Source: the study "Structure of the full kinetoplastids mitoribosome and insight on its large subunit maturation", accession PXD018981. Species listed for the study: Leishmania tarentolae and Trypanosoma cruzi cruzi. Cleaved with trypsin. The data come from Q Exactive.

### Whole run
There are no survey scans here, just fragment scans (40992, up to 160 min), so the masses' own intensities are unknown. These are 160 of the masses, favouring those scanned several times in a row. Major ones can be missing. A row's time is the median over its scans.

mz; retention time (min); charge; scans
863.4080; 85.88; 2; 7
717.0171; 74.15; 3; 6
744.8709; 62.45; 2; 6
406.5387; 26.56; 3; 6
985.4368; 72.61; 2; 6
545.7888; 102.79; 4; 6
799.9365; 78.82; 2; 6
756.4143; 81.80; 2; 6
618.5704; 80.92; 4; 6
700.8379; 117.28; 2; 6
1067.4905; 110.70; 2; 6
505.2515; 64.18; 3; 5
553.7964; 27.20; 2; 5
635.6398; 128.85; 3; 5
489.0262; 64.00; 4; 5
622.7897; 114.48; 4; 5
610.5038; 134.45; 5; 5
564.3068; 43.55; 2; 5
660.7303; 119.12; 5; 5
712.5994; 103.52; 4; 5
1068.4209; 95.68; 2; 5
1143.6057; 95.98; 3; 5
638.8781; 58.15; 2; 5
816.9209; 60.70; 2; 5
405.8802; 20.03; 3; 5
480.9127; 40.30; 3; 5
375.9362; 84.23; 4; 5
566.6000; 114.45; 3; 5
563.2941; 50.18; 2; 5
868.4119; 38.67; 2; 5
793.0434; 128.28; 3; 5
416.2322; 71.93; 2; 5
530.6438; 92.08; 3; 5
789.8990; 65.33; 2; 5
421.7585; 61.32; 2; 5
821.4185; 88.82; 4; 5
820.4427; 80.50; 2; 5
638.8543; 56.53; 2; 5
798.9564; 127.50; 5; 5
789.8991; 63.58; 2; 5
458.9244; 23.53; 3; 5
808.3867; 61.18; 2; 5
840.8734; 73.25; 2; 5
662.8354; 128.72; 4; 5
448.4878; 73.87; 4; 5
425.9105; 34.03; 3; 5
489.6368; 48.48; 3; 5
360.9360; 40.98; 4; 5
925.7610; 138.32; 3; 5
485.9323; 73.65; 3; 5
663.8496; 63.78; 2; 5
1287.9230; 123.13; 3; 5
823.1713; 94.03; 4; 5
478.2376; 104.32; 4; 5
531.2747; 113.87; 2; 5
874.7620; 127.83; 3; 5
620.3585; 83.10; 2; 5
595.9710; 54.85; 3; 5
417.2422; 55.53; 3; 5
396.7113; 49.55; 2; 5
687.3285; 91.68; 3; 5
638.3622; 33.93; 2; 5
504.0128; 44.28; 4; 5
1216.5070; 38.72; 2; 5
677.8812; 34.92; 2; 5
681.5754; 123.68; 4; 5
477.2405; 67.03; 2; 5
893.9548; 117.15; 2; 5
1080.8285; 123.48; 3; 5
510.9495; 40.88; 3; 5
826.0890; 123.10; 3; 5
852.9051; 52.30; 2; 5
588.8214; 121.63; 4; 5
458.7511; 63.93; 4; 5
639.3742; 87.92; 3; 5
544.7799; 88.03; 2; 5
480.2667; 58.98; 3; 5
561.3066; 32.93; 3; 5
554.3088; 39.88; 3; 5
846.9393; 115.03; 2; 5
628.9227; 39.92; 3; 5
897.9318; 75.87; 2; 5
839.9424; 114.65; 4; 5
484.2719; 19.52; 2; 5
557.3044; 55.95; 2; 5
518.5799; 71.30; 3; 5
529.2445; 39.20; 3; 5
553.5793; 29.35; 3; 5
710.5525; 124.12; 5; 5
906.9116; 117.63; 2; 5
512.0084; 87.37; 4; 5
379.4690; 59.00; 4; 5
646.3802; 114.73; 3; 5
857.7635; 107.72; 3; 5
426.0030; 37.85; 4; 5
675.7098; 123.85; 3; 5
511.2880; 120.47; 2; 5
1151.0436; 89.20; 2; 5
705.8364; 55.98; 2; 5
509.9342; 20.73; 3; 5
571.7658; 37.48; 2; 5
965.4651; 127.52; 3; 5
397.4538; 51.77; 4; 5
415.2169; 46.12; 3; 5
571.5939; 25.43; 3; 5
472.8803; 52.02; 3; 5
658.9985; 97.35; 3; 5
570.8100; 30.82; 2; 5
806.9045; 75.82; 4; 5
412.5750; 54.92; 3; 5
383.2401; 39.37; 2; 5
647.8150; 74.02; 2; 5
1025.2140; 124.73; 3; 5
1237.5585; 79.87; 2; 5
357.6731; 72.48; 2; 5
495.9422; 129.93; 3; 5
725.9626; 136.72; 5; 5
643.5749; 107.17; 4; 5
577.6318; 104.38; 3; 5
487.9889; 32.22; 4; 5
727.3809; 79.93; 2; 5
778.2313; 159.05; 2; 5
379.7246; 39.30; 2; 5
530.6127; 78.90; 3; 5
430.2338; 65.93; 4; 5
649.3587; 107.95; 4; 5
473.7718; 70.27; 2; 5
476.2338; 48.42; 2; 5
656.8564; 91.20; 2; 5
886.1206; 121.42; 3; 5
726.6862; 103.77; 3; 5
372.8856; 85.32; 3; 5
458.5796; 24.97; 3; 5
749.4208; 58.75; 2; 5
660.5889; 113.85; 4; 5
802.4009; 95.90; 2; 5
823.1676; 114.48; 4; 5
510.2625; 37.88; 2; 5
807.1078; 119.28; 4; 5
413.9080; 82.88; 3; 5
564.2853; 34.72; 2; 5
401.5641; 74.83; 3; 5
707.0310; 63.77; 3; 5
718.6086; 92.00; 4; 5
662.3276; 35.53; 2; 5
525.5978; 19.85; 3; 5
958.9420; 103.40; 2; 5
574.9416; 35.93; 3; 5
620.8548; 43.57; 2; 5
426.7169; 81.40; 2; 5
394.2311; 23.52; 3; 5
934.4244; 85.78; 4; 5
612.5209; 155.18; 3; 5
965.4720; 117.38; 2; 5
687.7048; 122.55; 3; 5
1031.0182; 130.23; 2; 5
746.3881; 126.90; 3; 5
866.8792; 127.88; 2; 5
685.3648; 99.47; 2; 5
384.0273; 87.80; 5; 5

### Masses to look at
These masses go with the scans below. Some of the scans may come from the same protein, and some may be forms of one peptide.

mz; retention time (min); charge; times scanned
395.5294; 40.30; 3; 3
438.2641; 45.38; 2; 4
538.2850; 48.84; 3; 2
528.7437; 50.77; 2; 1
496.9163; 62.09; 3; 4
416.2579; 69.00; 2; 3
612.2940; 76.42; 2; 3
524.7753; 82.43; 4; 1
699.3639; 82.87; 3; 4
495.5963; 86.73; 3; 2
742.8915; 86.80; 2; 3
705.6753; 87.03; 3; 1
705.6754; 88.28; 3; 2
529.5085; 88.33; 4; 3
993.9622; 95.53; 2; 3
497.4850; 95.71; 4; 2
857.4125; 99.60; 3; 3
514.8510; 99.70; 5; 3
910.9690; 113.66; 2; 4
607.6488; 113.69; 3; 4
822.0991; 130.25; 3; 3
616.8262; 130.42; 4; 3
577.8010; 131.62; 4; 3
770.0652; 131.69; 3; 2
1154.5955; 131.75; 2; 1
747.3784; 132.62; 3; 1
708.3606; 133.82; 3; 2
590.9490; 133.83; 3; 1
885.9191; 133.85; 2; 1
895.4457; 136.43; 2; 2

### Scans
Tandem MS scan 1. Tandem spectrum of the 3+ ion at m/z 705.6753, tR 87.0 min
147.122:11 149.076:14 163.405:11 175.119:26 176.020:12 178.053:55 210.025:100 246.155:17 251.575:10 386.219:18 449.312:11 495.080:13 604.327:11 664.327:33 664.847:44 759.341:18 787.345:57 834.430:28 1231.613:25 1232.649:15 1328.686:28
Suggested sequence: KGMMAMHPPGKDGIFMPNR
Probability correct: 90%
Protein: Uncharacterized protein (LtaPh_3618400, A0A640KW77)
Peaks accounted for:
175.12,y1
386.22,y3
664.33,y5
664.85,y12^2
787.35,b7
834.43,y7
1231.61,y11
1328.69,y12

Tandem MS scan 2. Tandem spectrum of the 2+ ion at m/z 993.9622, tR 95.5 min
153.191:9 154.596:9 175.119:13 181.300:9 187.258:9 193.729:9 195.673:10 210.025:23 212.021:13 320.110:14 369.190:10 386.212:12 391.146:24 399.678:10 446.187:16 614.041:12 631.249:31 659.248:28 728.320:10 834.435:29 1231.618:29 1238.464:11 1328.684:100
Against scan 1, the neutral mass is about 128.09 Da lighter. Shared peaks include scan 1's y1, y3, y7, y11 and y12. Moved by the same mass: scan 1's b7 to 659.25 (b6 here).
Suggested sequence: GMMAMHPPGKDGIFMPNR
Probability correct: 90%
Protein: Uncharacterized protein (LtaPh_3618400, A0A640KW77)
Peaks accounted for:
175.12,y1
320.11,b3
369.19,y3-NH3
386.21,y3
391.15,b4
631.25,a6
659.25,b6
834.44,y7
1231.62,y11
1328.68,y12

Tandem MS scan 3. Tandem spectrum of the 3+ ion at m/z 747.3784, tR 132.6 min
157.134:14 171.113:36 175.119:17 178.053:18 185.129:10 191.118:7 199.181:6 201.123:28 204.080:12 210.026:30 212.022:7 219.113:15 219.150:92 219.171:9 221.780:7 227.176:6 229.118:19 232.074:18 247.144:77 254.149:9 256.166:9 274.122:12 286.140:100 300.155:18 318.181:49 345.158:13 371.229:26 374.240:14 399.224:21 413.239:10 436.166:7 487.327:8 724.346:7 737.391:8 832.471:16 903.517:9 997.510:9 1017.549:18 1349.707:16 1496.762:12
Suggested sequence: VADILC[Carbamidomethyl]AFGFQNAGC[Carbamidomethyl]KINLK selected as M+1
Probability correct: 70%
Other possibilities: VADILC[Carbamidomethyl]AFGFQ[Deamidated]NAGC[Carbamidomethyl]KINLK (15%)
Protein: Uncharacterized protein (LtaPh_3618400, A0A640KW77)
Peaks accounted for (best match):
171.11,b2
286.14,b3
300.16,internal ADI
345.16,internal LC[Carbamidomethyl]A
371.23,a4
374.24,y3
399.22,b4
413.24,internal ADIL
436.17,internal C[Carbamidomethyl]AFG
487.33,y4
832.47,y7
903.52,y8
1017.55,y9
1349.71,y12
1496.76,y13

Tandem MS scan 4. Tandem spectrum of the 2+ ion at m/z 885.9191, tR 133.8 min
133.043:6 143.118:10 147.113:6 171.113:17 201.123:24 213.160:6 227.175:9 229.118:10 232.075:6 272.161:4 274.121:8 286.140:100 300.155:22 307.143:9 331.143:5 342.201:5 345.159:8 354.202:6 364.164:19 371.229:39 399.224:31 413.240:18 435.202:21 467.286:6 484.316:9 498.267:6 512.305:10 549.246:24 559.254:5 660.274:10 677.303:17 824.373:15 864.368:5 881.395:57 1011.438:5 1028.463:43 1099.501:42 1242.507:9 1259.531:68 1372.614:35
Suggested sequence: VADILC[Carbamidomethyl]AFGFQNAGC[Carbamidomethyl]K
Probability correct: 99%
Protein: Uncharacterized protein (LtaPh_3618400, A0A640KW77)
Peaks accounted for:
133.04,imm. C(cam)
143.12,a2
147.11,y1
171.11,b2
201.12,internal DI-CO
227.18,internal IL
229.12,internal DI
232.08,internal C[Carbamidomethyl]A
274.12,internal LC[Carbamidomethyl]
286.14,b3
300.16,internal ADI
307.14,y2
342.20,internal DIL
345.16,internal LC[Carbamidomethyl]A
364.16,y3
371.23,a4
399.22,b4
413.24,internal ADIL
435.20,y4
484.32,a5
512.31,b5
549.25,y5
660.27,y6-NH3
677.30,y6
824.37,y7
864.37,y8-NH3
881.40,y8
1011.44,y9-NH3
1028.46,y9
1099.50,y10
1242.51,y11-NH3
1259.53,y11
1372.61,y12

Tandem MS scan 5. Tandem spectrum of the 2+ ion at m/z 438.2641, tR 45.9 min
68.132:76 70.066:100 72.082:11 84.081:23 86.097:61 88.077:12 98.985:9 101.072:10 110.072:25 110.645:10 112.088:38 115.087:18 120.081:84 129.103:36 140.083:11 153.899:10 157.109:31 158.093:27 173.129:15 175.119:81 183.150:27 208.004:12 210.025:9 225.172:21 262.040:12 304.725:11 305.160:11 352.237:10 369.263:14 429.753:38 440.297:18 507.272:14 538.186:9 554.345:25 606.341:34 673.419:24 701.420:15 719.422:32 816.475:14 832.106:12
Suggested sequence: RIVANFR
Probability correct: 99%
Protein: Uncharacterized protein (LtaPh_3618400, A0A640KW77)
Peaks accounted for:
72.08,imm. V
86.10,imm. L/I
112.09,imm. R-NH3
120.08,imm. F
157.11,y1-H2O
158.09,y1-NH3
175.12,y1
305.16,y2-NH3
352.24,b3-NH3
369.26,b3
429.75,p-NH3^2
440.30,b4
507.27,y4
554.35,b5
606.34,y5
673.42,a6
701.42,b6
719.42,y6

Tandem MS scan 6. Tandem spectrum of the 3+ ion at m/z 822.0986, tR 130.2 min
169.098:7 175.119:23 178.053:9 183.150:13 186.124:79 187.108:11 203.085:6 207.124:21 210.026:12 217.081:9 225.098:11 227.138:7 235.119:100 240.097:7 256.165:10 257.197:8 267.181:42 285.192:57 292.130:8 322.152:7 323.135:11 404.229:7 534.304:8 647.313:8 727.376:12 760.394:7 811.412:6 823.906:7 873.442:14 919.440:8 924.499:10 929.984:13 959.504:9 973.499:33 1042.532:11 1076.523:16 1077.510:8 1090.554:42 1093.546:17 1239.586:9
Suggested sequence: GKVPHSLVYNIYPYLEEMRR
Probability correct: 90%
Protein: Uncharacterized protein (LtaPh_3618400, A0A640KW77)
Peaks accounted for:
169.10,b2-NH3
175.12,y1
186.12,b2
207.12,internal PH-CO
225.10,internal HS
235.12,internal PH
257.20,a3
267.18,b3-H2O
285.19,b3
322.15,internal PHS
534.30,internal PHSLV
727.38,y17^3
760.39,y18^3
823.91,y12^2
873.44,y13^2
929.98,y14^2
973.50,y15^2
1076.52,y8-NH3
1090.55,y17^2
1093.55,y8
1239.59,y9-NH3

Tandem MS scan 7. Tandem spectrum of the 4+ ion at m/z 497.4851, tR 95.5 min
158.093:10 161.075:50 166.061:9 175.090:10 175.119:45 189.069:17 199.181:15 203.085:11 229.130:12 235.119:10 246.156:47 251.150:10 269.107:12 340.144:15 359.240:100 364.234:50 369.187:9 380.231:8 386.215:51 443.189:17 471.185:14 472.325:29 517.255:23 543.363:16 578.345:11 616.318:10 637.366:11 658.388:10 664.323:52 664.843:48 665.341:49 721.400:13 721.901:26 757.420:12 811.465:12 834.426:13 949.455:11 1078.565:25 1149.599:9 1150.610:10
Same neutral mass as scan 2, in a different charge state and at about the same time. The peaks in common include that scan's y1, y3 and y7.
Suggested sequence: GMMAMHPPGKDGIFMPNR
Probability correct: 99%
Protein: Uncharacterized protein (LtaPh_3618400, A0A640KW77)
Peaks accounted for:
158.09,y1-NH3
161.08,a2
175.12,y1
189.07,b2
340.14,internal AMH
369.19,y3-NH3
380.23,internal PPGK
386.22,y3
471.19,internal MAMH
517.26,y4
616.32,y11^2
664.32,y5
664.84,y12^2
665.34,y12^2 isotope
834.43,y7
949.46,y8

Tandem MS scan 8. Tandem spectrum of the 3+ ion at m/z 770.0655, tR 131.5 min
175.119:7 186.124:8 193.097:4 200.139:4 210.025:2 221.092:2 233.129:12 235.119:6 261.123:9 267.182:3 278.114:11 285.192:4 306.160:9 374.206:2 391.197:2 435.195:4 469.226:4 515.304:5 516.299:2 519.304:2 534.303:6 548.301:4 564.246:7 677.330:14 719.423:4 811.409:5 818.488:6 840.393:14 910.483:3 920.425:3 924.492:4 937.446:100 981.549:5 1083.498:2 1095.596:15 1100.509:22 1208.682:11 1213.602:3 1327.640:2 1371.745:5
Relative to scan 6, this peptide measures about 156.10 Da lighter. Shared peaks include that scan's b2, b3 and y1. Moved by the same mass: scan 6's y8 to 937.45 (y7 here).
Suggested sequence: GKVPHSLVYNIYPYLEEMR
Probability correct: 99%
Protein: Uncharacterized protein (LtaPh_3618400, A0A640KW77)
Peaks accounted for:
175.12,y1
186.12,b2
233.13,internal YP-CO
235.12,internal PH
261.12,internal YP
267.18,b3-H2O
278.11,internal YN
285.19,b3
306.16,y2
374.21,internal IYP
391.20,internal YNI
469.23,y7^2
519.30,b5
534.30,internal PHSLV
548.30,b10^2
564.25,y4
677.33,y5
719.42,b7
818.49,b8
840.39,y6
920.43,y7-NH3
937.45,y7
981.55,b9
1095.60,b10
1100.51,y8
1208.68,b11
1213.60,y9
1327.64,y10
1371.75,b12

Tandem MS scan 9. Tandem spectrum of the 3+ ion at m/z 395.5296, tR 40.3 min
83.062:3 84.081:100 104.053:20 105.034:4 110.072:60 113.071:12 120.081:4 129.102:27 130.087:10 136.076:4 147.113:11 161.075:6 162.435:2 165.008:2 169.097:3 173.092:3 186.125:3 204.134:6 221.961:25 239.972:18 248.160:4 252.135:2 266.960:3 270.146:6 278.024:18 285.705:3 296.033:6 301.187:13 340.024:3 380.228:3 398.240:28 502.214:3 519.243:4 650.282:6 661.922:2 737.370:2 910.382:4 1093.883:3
Suggested sequence: KGMMAMHPPGK
Probability correct: 99%
Protein: Uncharacterized protein (LtaPh_3618400, A0A640KW77)
Peaks accounted for:
84.08,imm. K-NH3
104.05,imm. M
110.07,imm. H
129.10,y1-H2O
130.09,y1-NH3
147.11,y1
169.10,b2-NH3
186.13,b2
204.13,y2
252.14,internal PPG
301.19,y3
380.23,y4-H2O
398.24,y4
502.21,b5-NH3
519.24,b5
650.28,b6

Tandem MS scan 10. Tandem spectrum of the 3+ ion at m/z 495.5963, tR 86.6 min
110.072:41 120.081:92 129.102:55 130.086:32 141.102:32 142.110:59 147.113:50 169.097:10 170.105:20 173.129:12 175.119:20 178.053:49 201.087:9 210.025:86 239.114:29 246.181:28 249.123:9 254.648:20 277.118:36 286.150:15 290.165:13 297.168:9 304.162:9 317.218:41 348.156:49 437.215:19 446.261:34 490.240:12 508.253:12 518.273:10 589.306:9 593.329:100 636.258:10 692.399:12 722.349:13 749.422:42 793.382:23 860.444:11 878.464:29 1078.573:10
Suggested sequence: APTHTVEGVFEAVK
Probability correct: 99%
Protein: Uncharacterized protein (LtaPh_3618400, A0A640KW77)
Peaks accounted for:
110.07,imm. H
120.08,imm. F
129.10,y1-H2O
130.09,y1-NH3
141.10,a2
147.11,y1
169.10,b2
201.09,internal EA
239.11,internal TH
246.18,y2
249.12,internal FE-CO
277.12,internal FE
297.17,y5^2
304.16,b6^2
317.22,y3
348.16,internal FEA
437.22,internal PTHT
446.26,y4
490.24,b5-H2O
508.25,b5
589.31,b6-H2O
593.33,y5
692.40,y6
749.42,y7
793.38,b8
860.44,y8-H2O
878.46,y8
1078.57,y10

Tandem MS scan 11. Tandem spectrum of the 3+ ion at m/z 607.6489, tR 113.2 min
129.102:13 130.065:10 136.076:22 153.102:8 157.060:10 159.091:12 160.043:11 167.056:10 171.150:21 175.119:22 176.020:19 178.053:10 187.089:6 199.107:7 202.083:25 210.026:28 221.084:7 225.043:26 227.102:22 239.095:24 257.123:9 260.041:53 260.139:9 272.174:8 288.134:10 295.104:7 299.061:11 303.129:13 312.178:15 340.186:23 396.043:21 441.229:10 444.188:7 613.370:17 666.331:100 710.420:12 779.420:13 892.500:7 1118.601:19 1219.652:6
Suggested sequence: SNTWLTPELIPQEHR
Probability correct: 99%
Protein: Uncharacterized protein (LtaPh_3618400, A0A640KW77)
Peaks accounted for:
159.09,imm. W
175.12,y1
202.08,b2
303.13,b3
312.18,y2
340.19,internal PEL
441.23,y3
666.33,y5
779.42,y6
892.50,y7
1118.60,y9
1219.65,y10

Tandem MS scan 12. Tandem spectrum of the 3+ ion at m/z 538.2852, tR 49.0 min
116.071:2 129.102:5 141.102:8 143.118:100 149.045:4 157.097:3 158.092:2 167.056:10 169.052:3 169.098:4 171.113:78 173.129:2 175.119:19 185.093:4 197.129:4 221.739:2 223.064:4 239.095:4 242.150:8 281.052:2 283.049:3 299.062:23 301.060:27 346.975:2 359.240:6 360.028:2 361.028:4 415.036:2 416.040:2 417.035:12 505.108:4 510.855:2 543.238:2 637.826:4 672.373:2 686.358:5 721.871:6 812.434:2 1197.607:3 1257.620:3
Suggested sequence: AVAPSTQEARNEAIR
Probability correct: 90%
Protein: Uncharacterized protein (LtaPh_3618400, A0A640KW77)
Peaks accounted for:
141.10,internal AP-CO
143.12,a2
157.10,internal PS-CO
158.09,y1-NH3
169.10,internal AP
171.11,b2
175.12,y1
185.09,internal PS
242.15,b3
359.24,y3
543.24,internal PSTQE
637.83,y11^2
686.36,y12^2
721.87,y13^2
812.43,y7-NH3
1257.62,y11-NH3

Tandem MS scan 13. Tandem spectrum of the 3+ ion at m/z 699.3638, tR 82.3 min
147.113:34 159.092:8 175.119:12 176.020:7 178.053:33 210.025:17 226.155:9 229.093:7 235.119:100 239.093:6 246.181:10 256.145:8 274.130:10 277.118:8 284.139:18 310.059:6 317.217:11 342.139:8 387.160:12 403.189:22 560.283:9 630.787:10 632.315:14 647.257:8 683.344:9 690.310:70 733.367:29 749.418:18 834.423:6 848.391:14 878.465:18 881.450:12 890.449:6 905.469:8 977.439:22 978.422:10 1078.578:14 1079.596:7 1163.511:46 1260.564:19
Against scan 10, the neutral mass is about 611.30 Da heavier. Recurring here: scan 10's y1, y2, y3, y7, y8 and y10.
Suggested sequence: ASNNPKAPTHTVEGVFEAVK
Probability correct: 99%
Protein: Uncharacterized protein (LtaPh_3618400, A0A640KW77)
Peaks accounted for:
147.11,y1
246.18,y2
317.22,y3
387.16,b4
560.28,b11^2
683.34,b7
749.42,y7
878.47,y8
881.45,b9
890.45,b17^2
1078.58,y10
Likely also present: HPWEDTPSSWR (2+, m/z 699.32): y1 175.12, b2 235.12, y5 632.32, y6 733.37, y7 848.39, y8 977.44, y9 1163.51, y10 1260.56

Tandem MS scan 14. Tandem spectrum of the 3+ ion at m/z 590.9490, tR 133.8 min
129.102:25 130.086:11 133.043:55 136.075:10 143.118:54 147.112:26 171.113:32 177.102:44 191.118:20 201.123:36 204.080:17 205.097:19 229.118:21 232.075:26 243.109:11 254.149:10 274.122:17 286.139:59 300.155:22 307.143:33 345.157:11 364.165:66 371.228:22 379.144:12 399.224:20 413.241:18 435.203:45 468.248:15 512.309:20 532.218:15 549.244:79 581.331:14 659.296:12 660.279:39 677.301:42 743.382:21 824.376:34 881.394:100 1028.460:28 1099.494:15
The same neutral mass as scan 4, at another charge and at about the same time. The peaks in common include scan 4's y3, y4, y5, y6, y7, y8, y9 and y10.
Suggested sequence: VADILC[Carbamidomethyl]AFGFQNAGC[Carbamidomethyl]K
Probability correct: 99%
Protein: Uncharacterized protein (LtaPh_3618400, A0A640KW77)
Peaks accounted for:
129.10,y1-H2O
130.09,y1-NH3
133.04,imm. C(cam)
143.12,a2
147.11,y1
171.11,b2
177.10,internal FG-CO
201.12,internal DI-CO
204.08,internal C[Carbamidomethyl]A-CO
205.10,internal FG
229.12,internal DI
232.08,internal C[Carbamidomethyl]A
243.11,internal QN
274.12,internal LC[Carbamidomethyl]
286.14,b3
300.16,internal ADI
307.14,y2
345.16,internal LC[Carbamidomethyl]A
364.17,y3
371.23,a4
379.14,internal C[Carbamidomethyl]AF
399.22,b4
413.24,internal ADIL
435.20,y4
512.31,b5
532.22,y5-NH3
549.24,y5
660.28,y6-NH3
677.30,y6
743.38,b7
824.38,y7
881.39,y8
1028.46,y9
1099.49,y10

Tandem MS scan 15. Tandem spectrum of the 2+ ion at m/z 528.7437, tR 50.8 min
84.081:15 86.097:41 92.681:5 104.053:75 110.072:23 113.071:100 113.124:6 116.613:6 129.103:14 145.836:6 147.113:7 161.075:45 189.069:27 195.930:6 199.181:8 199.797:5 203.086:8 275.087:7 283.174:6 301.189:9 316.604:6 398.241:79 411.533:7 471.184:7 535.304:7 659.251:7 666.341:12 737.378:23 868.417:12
Against scan 9, the neutral mass is about 128.09 Da lighter. Recurring here: that scan's y1, y3 and y4.
Suggested sequence: GMMAMHPPGK
Probability correct: 99%
Protein: Uncharacterized protein (LtaPh_3618400, A0A640KW77)
Peaks accounted for:
84.08,imm. K-NH3
104.05,imm. M
110.07,imm. H
129.10,y1-H2O
147.11,y1
161.08,a2
189.07,b2
203.09,internal MA
301.19,y3
398.24,y4
471.18,internal MAMH
535.30,y5
659.25,b6
666.34,y6
737.38,y7
868.42,y8

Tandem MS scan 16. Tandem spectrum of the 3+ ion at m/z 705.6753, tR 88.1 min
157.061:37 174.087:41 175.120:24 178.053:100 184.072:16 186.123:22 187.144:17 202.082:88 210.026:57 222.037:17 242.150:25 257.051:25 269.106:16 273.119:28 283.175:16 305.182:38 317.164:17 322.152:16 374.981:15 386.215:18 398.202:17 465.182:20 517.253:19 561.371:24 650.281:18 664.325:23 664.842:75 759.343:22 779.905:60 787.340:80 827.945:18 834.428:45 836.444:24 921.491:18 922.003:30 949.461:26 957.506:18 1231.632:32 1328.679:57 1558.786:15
Same precursor as scan 1. The peaks in common include that scan's b7, y1, y3, y5, y7, y11, y12 and y12^2.
Suggested sequence: KGMMAMHPPGKDGIFMPNR
Probability correct: 99%
Protein: Uncharacterized protein (LtaPh_3618400, A0A640KW77)
Peaks accounted for:
175.12,y1
186.12,b2
283.18,internal PGK
317.16,b3
386.22,y3
398.20,internal PGKD
517.25,y4
650.28,b6
664.33,y5
664.84,y12^2
759.34,a7
787.34,b7
834.43,y7
949.46,y8
1231.63,y11
1328.68,y12

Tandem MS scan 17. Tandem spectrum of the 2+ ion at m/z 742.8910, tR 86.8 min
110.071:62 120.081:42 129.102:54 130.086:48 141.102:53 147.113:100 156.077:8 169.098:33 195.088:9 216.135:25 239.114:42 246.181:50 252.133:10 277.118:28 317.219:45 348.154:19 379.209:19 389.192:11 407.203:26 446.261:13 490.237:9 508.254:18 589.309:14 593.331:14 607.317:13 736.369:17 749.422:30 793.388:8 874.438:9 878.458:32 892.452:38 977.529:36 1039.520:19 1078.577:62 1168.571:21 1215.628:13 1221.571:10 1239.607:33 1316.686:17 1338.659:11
Same neutral mass as scan 10, in a different charge state and at about the same time. Recurring here: that scan's y1, y2, y3, y4, y5, y7, y8 and y10.
Suggested sequence: APTHTVEGVFEAVK
Probability correct: 99%
Protein: Uncharacterized protein (LtaPh_3618400, A0A640KW77)
Peaks accounted for:
110.07,imm. H
120.08,imm. F
129.10,y1-H2O
130.09,y1-NH3
141.10,a2
147.11,y1
169.10,b2
239.11,internal TH
246.18,y2
252.13,b3-H2O
277.12,internal FE
317.22,y3
348.15,internal FEA
379.21,a4
389.19,b4-H2O
407.20,b4
446.26,y4
490.24,b5-H2O
508.25,b5
589.31,b6-H2O
593.33,y5
607.32,b6
736.37,b7
749.42,y7
793.39,b8
874.44,b9-H2O
878.46,y8
892.45,b9
977.53,y9
1039.52,b10
1078.58,y10
1168.57,b11
1215.63,y11
1239.61,b12
1316.69,y12
1338.66,b13

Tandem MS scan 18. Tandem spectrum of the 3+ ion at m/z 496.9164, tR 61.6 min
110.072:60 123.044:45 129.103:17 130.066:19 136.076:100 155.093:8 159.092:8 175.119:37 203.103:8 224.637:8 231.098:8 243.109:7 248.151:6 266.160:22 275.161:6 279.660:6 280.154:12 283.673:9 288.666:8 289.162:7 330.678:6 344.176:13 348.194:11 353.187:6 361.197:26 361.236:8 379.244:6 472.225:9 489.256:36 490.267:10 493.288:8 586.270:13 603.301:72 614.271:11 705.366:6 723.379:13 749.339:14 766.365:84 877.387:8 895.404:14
Suggested sequence: HKLNTEYNQWR
Probability correct: 99%
Protein: Uncharacterized protein (LtaPh_3618400, A0A640KW77)
Peaks accounted for:
110.07,imm. H
136.08,imm. Y
159.09,imm. W
175.12,y1
203.10,internal TE-CO
231.10,internal TE
243.11,internal NQ
248.15,b2-H2O
266.16,b2
288.67,b5-H2O^2
289.16,b5-NH3^2
344.18,y2-NH3
353.19,b6-H2O^2
361.20,y2
361.24,b3-H2O
379.24,b3
472.23,y3-NH3
489.26,y3
493.29,b4
586.27,y4-NH3
603.30,y4
705.37,b6-H2O
723.38,b6
749.34,y5-NH3
766.37,y5
877.39,y6-H2O
895.40,y6

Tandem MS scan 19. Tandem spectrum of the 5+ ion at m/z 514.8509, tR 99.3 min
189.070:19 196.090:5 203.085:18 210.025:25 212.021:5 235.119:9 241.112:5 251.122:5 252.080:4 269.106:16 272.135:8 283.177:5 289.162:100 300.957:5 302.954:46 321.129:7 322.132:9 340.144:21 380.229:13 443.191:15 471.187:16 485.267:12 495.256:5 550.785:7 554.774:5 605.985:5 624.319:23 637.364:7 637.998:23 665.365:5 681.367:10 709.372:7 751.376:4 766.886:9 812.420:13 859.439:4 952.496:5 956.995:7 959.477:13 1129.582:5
Suggested sequence: GMMAMHPPGKDGIFMPNRVVDNR
Probability correct: 90%
Protein: Uncharacterized protein (LtaPh_3618400, A0A640KW77)
Peaks accounted for:
189.07,b2
203.09,internal MA
235.12,internal HP
241.11,internal MH-CO
269.11,internal MH
272.14,y2-NH3
283.18,internal PGK
289.16,y2
340.14,internal AMH
380.23,internal PPGK
471.19,internal MAMH
485.27,y8^2
495.26,internal PPGKD
550.79,y9^2
624.32,y10^2
638.00,y17^3
681.37,internal PNRVVD
709.37,y12^2
766.89,y13^2
859.44,y15^2
952.50,y8-NH3

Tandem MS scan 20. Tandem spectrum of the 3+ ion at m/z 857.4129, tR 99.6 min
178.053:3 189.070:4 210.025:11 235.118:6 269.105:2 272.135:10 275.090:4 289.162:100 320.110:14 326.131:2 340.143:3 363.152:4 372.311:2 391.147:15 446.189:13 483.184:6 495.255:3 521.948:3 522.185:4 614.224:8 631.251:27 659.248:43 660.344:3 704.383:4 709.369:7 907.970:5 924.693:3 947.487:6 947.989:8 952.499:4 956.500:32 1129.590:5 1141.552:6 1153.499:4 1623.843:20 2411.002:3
Same neutral mass as scan 19, at another charge and at about the same time. The peaks in common include scan 19's b2, y2 and y12^2.
Suggested sequence: GMMAMHPPGKDGIFMPNRVVDNR
Probability correct: 90%
Protein: Uncharacterized protein (LtaPh_3618400, A0A640KW77)
Peaks accounted for:
189.07,b2
235.12,internal HP
269.11,internal MH
272.14,y2-NH3
289.16,y2
320.11,b3
340.14,internal AMH
363.15,a4
391.15,b4
495.26,internal PPGKD
522.19,b5
631.25,a6
659.25,b6
709.37,y12^2
907.97,y16^2
947.49,y17-H2O^2
947.99,y17-NH3^2
952.50,y8-NH3
956.50,y17^2
1141.55,b21^2
1153.50,b11

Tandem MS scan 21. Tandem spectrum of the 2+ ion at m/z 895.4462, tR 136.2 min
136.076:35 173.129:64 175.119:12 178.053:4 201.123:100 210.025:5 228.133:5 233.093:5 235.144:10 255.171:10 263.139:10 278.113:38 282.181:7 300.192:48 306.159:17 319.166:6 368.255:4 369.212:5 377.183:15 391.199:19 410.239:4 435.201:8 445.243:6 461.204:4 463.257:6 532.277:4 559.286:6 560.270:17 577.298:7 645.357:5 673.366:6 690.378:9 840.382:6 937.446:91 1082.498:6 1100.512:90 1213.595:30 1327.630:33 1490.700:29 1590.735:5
Against scan 8, this peptide measures about 518.30 Da lighter. Shared peaks include scan 8's y1, y2, y6, y7, y8, y9 and y10. Moved by the same mass: that scan's b7 to 201.12 (b2 here), b8 to 300.19 (b3 here), b9 to 463.26 (b4 here), b10 to 577.30 (b5 here), b11 to 690.38 (b6 here).
Suggested sequence: SLVYNIYPYLEEMR
Probability correct: 99%
Protein: Uncharacterized protein (LtaPh_3618400, A0A640KW77)
Peaks accounted for:
136.08,imm. Y
173.13,a2
175.12,y1
201.12,b2
228.13,internal NI
235.14,internal VY-CO
263.14,internal VY
278.11,internal YN
282.18,b3-H2O
300.19,b3
306.16,y2
377.18,internal VYN
391.20,internal YNI
435.20,y3
445.24,b4-H2O
463.26,b4
559.29,b5-H2O
560.27,b5-NH3
577.30,b5
673.37,b6-NH3
690.38,b6
840.38,y6
937.45,y7
1082.50,y8-H2O
1100.51,y8
1213.60,y9
1327.63,y10
1490.70,y11

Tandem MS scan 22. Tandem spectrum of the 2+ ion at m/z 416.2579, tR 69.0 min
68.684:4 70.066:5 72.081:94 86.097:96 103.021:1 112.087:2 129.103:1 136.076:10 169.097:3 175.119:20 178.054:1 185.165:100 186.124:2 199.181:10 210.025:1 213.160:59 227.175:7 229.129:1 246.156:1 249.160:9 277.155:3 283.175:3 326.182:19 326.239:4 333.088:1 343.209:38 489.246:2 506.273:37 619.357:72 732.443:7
Suggested sequence: VLLYPAR
Probability correct: 99%
Protein: Uncharacterized protein (LtaPh_3618400, A0A640KW77)
Peaks accounted for:
70.07,imm. P
72.08,imm. V
86.10,imm. L/I
112.09,imm. R-NH3
136.08,imm. Y
169.10,internal PA
175.12,y1
185.17,a2
199.18,internal LL-CO
213.16,b2
227.18,internal LL
229.13,y2-NH3
246.16,y2
249.16,internal LY-CO
277.16,internal LY
326.18,y3-NH3
343.21,y3
489.25,y4-NH3
506.27,y4
619.36,y5
732.44,y6

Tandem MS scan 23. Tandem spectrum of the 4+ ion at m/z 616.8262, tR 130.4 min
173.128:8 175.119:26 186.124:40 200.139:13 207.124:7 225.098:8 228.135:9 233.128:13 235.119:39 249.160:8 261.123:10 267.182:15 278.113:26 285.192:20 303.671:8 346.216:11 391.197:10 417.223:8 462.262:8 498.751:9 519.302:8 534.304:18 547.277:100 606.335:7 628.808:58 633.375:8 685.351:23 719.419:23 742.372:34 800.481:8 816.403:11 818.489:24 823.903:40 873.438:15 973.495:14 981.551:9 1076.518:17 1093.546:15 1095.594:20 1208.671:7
Same neutral mass as scan 6, at another charge and at about the same time. The peaks in common include scan 6's b2, b3, y1, y8, y12^2, y13^2 and y15^2.
Suggested sequence: GKVPHSLVYNIYPYLEEMRR
Probability correct: 99%
Protein: Uncharacterized protein (LtaPh_3618400, A0A640KW77)
Peaks accounted for:
175.12,y1
186.12,b2
200.14,internal NI-CO
207.12,internal PH-CO
225.10,internal HS
228.14,internal NI
233.13,internal YP-CO
235.12,internal PH
261.12,internal YP
267.18,b3-H2O
278.11,internal YN
285.19,b3
303.67,b6^2
391.20,internal YNI
417.22,y6^2
462.26,y3
498.75,y7^2
519.30,b5
534.30,internal PHSLV
547.28,y8^2
606.34,b6
628.81,y9^2
685.35,y10^2
719.42,b7
742.37,y11^2
800.48,b8-H2O
816.40,y6-NH3
818.49,b8
823.90,y12^2
873.44,y13^2
973.50,y15^2
981.55,b9
1076.52,y8-NH3
1093.55,y8
1095.59,b10
1208.67,b11

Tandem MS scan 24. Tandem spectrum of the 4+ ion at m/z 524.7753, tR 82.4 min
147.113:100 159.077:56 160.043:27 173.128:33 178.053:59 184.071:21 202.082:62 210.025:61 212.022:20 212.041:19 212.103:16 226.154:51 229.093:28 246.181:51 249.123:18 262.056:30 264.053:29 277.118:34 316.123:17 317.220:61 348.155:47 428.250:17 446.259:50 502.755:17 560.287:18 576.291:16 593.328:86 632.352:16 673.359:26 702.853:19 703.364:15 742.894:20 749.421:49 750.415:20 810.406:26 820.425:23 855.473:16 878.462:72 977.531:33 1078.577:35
The same neutral mass as scan 13, in a different charge state and at about the same time. The peaks in common include scan 13's b11^2, y1, y2, y3, y7, y8 and y10.
Suggested sequence: ASNNPKAPTHTVEGVFEAVK
Probability correct: 99%
Protein: Uncharacterized protein (LtaPh_3618400, A0A640KW77)
Peaks accounted for:
147.11,y1
159.08,b2
184.07,internal SN-H2O
202.08,internal SN
212.10,internal NP
226.15,internal PK
229.09,internal NN
246.18,y2
249.12,internal FE-CO
277.12,internal FE
317.22,y3
348.16,internal FEA
428.25,y4-H2O
446.26,y4
560.29,b11^2
593.33,y5
632.35,internal PKAPTH
702.85,b14^2
742.89,y14^2
749.42,y7
855.47,y16^2
878.46,y8
977.53,y9
1078.58,y10

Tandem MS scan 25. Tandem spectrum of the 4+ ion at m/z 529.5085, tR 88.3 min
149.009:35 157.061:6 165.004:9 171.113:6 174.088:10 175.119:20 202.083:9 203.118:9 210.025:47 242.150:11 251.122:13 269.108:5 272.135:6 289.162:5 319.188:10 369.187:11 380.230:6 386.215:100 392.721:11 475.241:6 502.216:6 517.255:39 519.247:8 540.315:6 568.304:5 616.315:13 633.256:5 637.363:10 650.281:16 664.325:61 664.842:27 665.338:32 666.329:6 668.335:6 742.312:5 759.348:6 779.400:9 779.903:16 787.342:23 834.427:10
Same neutral mass as scan 1, in a different charge state. The peaks in common include that scan's b7, y1, y3, y5, y7 and y12^2.
Suggested sequence: KGMMAMHPPGKDGIFMPNR
Probability correct: 99%
Protein: Uncharacterized protein (LtaPh_3618400, A0A640KW77)
Peaks accounted for:
171.11,internal GI
175.12,y1
251.12,b5-H2O^2
269.11,internal MH
272.14,y2-NH3
289.16,y2
369.19,y3-NH3
380.23,internal PPGK
386.22,y3
502.22,b5-NH3
517.26,y4
519.25,b5
616.32,y11^2
633.26,b6-NH3
650.28,b6
664.33,y5
664.84,y12^2
665.34,y12^2 isotope
759.35,a7
787.34,b7
834.43,y7

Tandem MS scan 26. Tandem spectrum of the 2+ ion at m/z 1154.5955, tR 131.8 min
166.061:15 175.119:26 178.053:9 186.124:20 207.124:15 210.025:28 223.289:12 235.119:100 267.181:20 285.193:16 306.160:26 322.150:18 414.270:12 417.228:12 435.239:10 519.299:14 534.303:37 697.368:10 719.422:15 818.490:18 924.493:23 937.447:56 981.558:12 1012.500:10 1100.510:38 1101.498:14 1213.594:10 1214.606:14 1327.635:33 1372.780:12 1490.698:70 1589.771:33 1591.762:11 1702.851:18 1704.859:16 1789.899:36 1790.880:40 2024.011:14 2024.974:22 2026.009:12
Same neutral mass as scan 8, in a different charge state and at about the same time. Shared peaks include scan 8's b8, b9, y1, y2, y7, y8, y9 and y10.
Suggested sequence: GKVPHSLVYNIYPYLEEMR
Probability correct: 99%
Protein: Uncharacterized protein (LtaPh_3618400, A0A640KW77)
Peaks accounted for:
175.12,y1
186.12,b2
207.12,internal PH-CO
235.12,internal PH
267.18,b3-H2O
285.19,b3
306.16,y2
322.15,internal PHS
435.24,internal PHSL
519.30,b5
534.30,internal PHSLV
697.37,internal PHSLVY
719.42,b7
818.49,b8
937.45,y7
981.56,b9
1012.50,y16^2
1100.51,y8
1213.59,y9
1214.61,y9 isotope
1327.64,y10
1490.70,y11
1589.77,y12
1702.85,y13
1789.90,y14
2024.01,y16

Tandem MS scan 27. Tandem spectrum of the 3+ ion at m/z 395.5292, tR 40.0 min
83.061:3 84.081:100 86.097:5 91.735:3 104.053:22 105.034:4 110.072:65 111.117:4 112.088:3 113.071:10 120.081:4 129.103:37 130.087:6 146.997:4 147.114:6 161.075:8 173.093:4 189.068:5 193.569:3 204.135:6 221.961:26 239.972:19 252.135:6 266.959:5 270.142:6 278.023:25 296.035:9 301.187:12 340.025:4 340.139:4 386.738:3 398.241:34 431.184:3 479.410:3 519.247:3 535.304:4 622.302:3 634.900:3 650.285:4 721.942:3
Same precursor as scan 9 and at about the same time. Recurring here: scan 9's b5, b6, y1, y2, y3 and y4.
Suggested sequence: KGMMAMHPPGK
Probability correct: 99%
Protein: Uncharacterized protein (LtaPh_3618400, A0A640KW77)
Peaks accounted for:
84.08,imm. K-NH3
104.05,imm. M
110.07,imm. H
129.10,y1-H2O
130.09,y1-NH3
147.11,y1
204.14,y2
252.14,internal PPG
301.19,y3
398.24,y4
431.18,b4-NH3
519.25,b5
535.30,y5
650.29,b6

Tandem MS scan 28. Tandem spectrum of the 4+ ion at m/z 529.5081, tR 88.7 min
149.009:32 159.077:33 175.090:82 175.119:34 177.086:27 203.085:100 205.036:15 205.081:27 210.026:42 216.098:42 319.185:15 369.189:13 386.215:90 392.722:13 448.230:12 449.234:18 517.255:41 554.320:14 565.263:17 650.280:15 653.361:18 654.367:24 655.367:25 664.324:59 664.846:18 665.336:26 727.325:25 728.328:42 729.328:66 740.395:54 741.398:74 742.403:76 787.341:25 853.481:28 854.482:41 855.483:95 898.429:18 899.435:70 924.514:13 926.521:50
Same neutral mass as scan 1, in a different charge state, but 2 min later. The peaks in common include that scan's b7, y1, y3, y5 and y12^2.
Suggested sequence: KGMMAMHPPGKDGIFMPNR
Probability correct: 90%
Protein: Uncharacterized protein (LtaPh_3618400, A0A640KW77)
Peaks accounted for:
175.12,y1
369.19,y3-NH3
386.22,y3
517.26,y4
650.28,b6
664.32,y5
664.85,y12^2
787.34,b7
Likely also present: MALSTYTLR (2+, m/z 528.28): b2 203.09, y5 653.36, y6 740.40, y7 853.48, y8 924.51

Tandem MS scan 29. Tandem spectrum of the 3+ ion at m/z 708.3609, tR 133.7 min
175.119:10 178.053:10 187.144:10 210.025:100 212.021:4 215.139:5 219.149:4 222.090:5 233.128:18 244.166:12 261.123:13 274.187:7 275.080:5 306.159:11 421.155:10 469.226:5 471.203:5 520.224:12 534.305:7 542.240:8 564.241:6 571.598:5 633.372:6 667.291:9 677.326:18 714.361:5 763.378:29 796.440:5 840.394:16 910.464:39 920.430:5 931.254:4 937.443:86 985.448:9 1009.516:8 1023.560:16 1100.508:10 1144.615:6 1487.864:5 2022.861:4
Relative to scan 8, the neutral mass is about 185.11 Da lighter. The peaks in common include scan 8's y1, y2, y4, y5, y6, y7, y7^2 and y8. Moved by the same mass: that scan's b7 to 534.31 (b5 here), b8 to 633.37 (b6 here), b9 to 796.44 (b7 here), b11 to 1023.56 (b9 here).
Suggested sequence: VPHSLVYNIYPYLEEMR
Probability correct: 99%
Protein: Uncharacterized protein (LtaPh_3618400, A0A640KW77)
Peaks accounted for:
175.12,y1
233.13,internal YP-CO
261.12,internal YP
306.16,y2
469.23,y7^2
534.31,b5
542.24,y8-NH3^2
564.24,y4
633.37,b6
677.33,y5
796.44,b7
840.39,y6
937.44,y7
1023.56,b9
1100.51,y8

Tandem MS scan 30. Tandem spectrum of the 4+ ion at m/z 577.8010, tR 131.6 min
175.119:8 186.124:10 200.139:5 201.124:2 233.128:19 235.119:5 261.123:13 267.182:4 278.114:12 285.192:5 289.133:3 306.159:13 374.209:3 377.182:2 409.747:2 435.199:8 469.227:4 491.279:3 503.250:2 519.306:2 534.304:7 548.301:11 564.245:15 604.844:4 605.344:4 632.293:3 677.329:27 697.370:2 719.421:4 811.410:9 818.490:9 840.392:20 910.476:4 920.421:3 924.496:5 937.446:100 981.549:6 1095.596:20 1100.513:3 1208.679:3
Same neutral mass as scan 8, in a different charge state and at about the same time. Recurring here: scan 8's y1, y2, y4, y5, y6, y7, y7^2 and y8.
Suggested sequence: GKVPHSLVYNIYPYLEEMR
Probability correct: 99%
Protein: Uncharacterized protein (LtaPh_3618400, A0A640KW77)
Peaks accounted for:
175.12,y1
186.12,b2
201.12,internal SL
233.13,internal YP-CO
235.12,internal PH
261.12,internal YP
267.18,b3-H2O
278.11,internal YN
285.19,b3
289.13,y2-NH3
306.16,y2
374.21,internal IYP
377.18,internal VYN
409.75,b8^2
435.20,y3
469.23,y7^2
491.28,b9^2
503.25,internal PYLE
519.31,b5
534.30,internal PHSLV
548.30,b10^2
564.25,y4
604.84,b11^2
605.34,b11^2 isotope
632.29,internal PYLEE
677.33,y5
697.37,internal PHSLVY
719.42,b7
818.49,b8
840.39,y6
920.42,y7-NH3
937.45,y7
981.55,b9
1095.60,b10
1100.51,y8
1208.68,b11

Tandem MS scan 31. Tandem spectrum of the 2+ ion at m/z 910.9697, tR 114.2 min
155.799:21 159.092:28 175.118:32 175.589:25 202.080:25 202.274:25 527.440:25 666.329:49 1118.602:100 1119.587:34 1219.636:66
The same neutral mass as scan 11, in a different charge state. The peaks in common include scan 11's b2, y1, y5, y9 and y10.
Suggested sequence: SNTWLTPELIPQEHR
Probability correct: 90%
Protein: Uncharacterized protein (LtaPh_3618400, A0A640KW77)
Peaks accounted for:
159.09,imm. W
175.12,y1
202.08,b2
666.33,y5
1118.60,y9
1219.64,y10

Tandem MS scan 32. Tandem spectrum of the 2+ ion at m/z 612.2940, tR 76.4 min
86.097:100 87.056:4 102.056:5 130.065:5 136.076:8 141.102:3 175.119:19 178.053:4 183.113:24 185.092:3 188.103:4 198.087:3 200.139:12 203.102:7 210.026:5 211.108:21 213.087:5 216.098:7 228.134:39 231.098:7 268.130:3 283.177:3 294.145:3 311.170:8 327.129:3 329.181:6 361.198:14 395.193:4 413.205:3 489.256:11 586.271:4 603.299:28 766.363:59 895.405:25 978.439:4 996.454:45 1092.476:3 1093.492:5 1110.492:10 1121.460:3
Against scan 18, this peptide measures about 265.15 Da lighter. The peaks in common include that scan's y1, y2, y3, y4, y5 and y6. Shifted by that mass: that scan's b4 to 228.13 (b2 here).
Suggested sequence: LNTEYNQWR
Probability correct: 99%
Protein: Uncharacterized protein (LtaPh_3618400, A0A640KW77)
Peaks accounted for:
86.10,imm. L/I
87.06,imm. N
102.06,imm. E
136.08,imm. Y
175.12,y1
188.10,internal NT-CO
198.09,internal NT-H2O
200.14,a2
203.10,internal TE-CO
211.11,b2-NH3
213.09,internal TE-H2O
216.10,internal NT
228.13,b2
231.10,internal TE
311.17,b3-H2O
329.18,b3
361.20,y2
489.26,y3
586.27,y4-NH3
603.30,y4
766.36,y5
895.41,y6
978.44,y7-H2O
996.45,y7
1092.48,y8-H2O
1110.49,y8

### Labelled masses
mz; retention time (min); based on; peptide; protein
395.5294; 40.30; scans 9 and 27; KGMMAMHPPGK; Uncharacterized protein (A0A640KW77)
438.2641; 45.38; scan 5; RIVANFR; Uncharacterized protein (A0A640KW77)
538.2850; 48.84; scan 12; AVAPSTQEARNEAIR; Uncharacterized protein (A0A640KW77)
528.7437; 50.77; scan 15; GMMAMHPPGK; Uncharacterized protein (A0A640KW77)
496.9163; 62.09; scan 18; HKLNTEYNQWR; Uncharacterized protein (A0A640KW77)
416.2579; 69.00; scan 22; VLLYPAR; Uncharacterized protein (A0A640KW77)
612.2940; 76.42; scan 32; LNTEYNQWR; Uncharacterized protein (A0A640KW77)
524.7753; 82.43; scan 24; ASNNPKAPTHTVEGVFEAVK; Uncharacterized protein (A0A640KW77)
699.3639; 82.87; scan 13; ASNNPKAPTHTVEGVFEAVK; Uncharacterized protein (A0A640KW77)
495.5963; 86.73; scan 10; APTHTVEGVFEAVK; Uncharacterized protein (A0A640KW77)
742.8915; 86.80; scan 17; APTHTVEGVFEAVK; Uncharacterized protein (A0A640KW77)
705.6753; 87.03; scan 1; KGMMAMHPPGKDGIFMPNR; Uncharacterized protein (A0A640KW77)
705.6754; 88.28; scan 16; KGMMAMHPPGKDGIFMPNR; Uncharacterized protein (A0A640KW77)
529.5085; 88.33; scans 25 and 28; KGMMAMHPPGKDGIFMPNR; Uncharacterized protein (A0A640KW77)
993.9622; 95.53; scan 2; GMMAMHPPGKDGIFMPNR; Uncharacterized protein (A0A640KW77)
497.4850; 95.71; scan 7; GMMAMHPPGKDGIFMPNR; Uncharacterized protein (A0A640KW77)
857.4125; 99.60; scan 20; GMMAMHPPGKDGIFMPNRVVDNR; Uncharacterized protein (A0A640KW77)
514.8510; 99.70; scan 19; GMMAMHPPGKDGIFMPNRVVDNR; Uncharacterized protein (A0A640KW77)
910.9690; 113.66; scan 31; SNTWLTPELIPQEHR; Uncharacterized protein (A0A640KW77)
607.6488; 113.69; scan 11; SNTWLTPELIPQEHR; Uncharacterized protein (A0A640KW77)
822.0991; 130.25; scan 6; GKVPHSLVYNIYPYLEEMRR; Uncharacterized protein (A0A640KW77)
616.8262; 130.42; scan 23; GKVPHSLVYNIYPYLEEMRR; Uncharacterized protein (A0A640KW77)
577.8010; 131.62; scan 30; GKVPHSLVYNIYPYLEEMR; Uncharacterized protein (A0A640KW77)
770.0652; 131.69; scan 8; GKVPHSLVYNIYPYLEEMR; Uncharacterized protein (A0A640KW77)
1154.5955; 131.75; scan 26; GKVPHSLVYNIYPYLEEMR; Uncharacterized protein (A0A640KW77)
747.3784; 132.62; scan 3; VADILC[Carbamidomethyl]AFGFQNAGC[Carbamidomethyl]KINLK selected as M+1 (uncertain); Uncharacterized protein (A0A640KW77)
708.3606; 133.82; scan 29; VPHSLVYNIYPYLEEMR; Uncharacterized protein (A0A640KW77)
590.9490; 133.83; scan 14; VADILC[Carbamidomethyl]AFGFQNAGC[Carbamidomethyl]K; Uncharacterized protein (A0A640KW77)
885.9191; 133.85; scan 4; VADILC[Carbamidomethyl]AFGFQNAGC[Carbamidomethyl]K; Uncharacterized protein (A0A640KW77)
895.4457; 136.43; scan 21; SLVYNIYPYLEEMR; Uncharacterized protein (A0A640KW77)

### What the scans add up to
- Scans 1, 2, 3, 4, 5, 6, 7, 8, 9, 10, 11, 12, 13, 14, 15, 16, 17, 18, 19, 20, 21, 22, 23, 24, 25, 26, 27, 28, 29, 30, 31 and 32: 19 peptides of Uncharacterized protein (LtaPh_3618400, A0A640KW77). These scans cover residues 108-133, 181-195, 224-277, 290-309 and 311-334 of its 431 residues.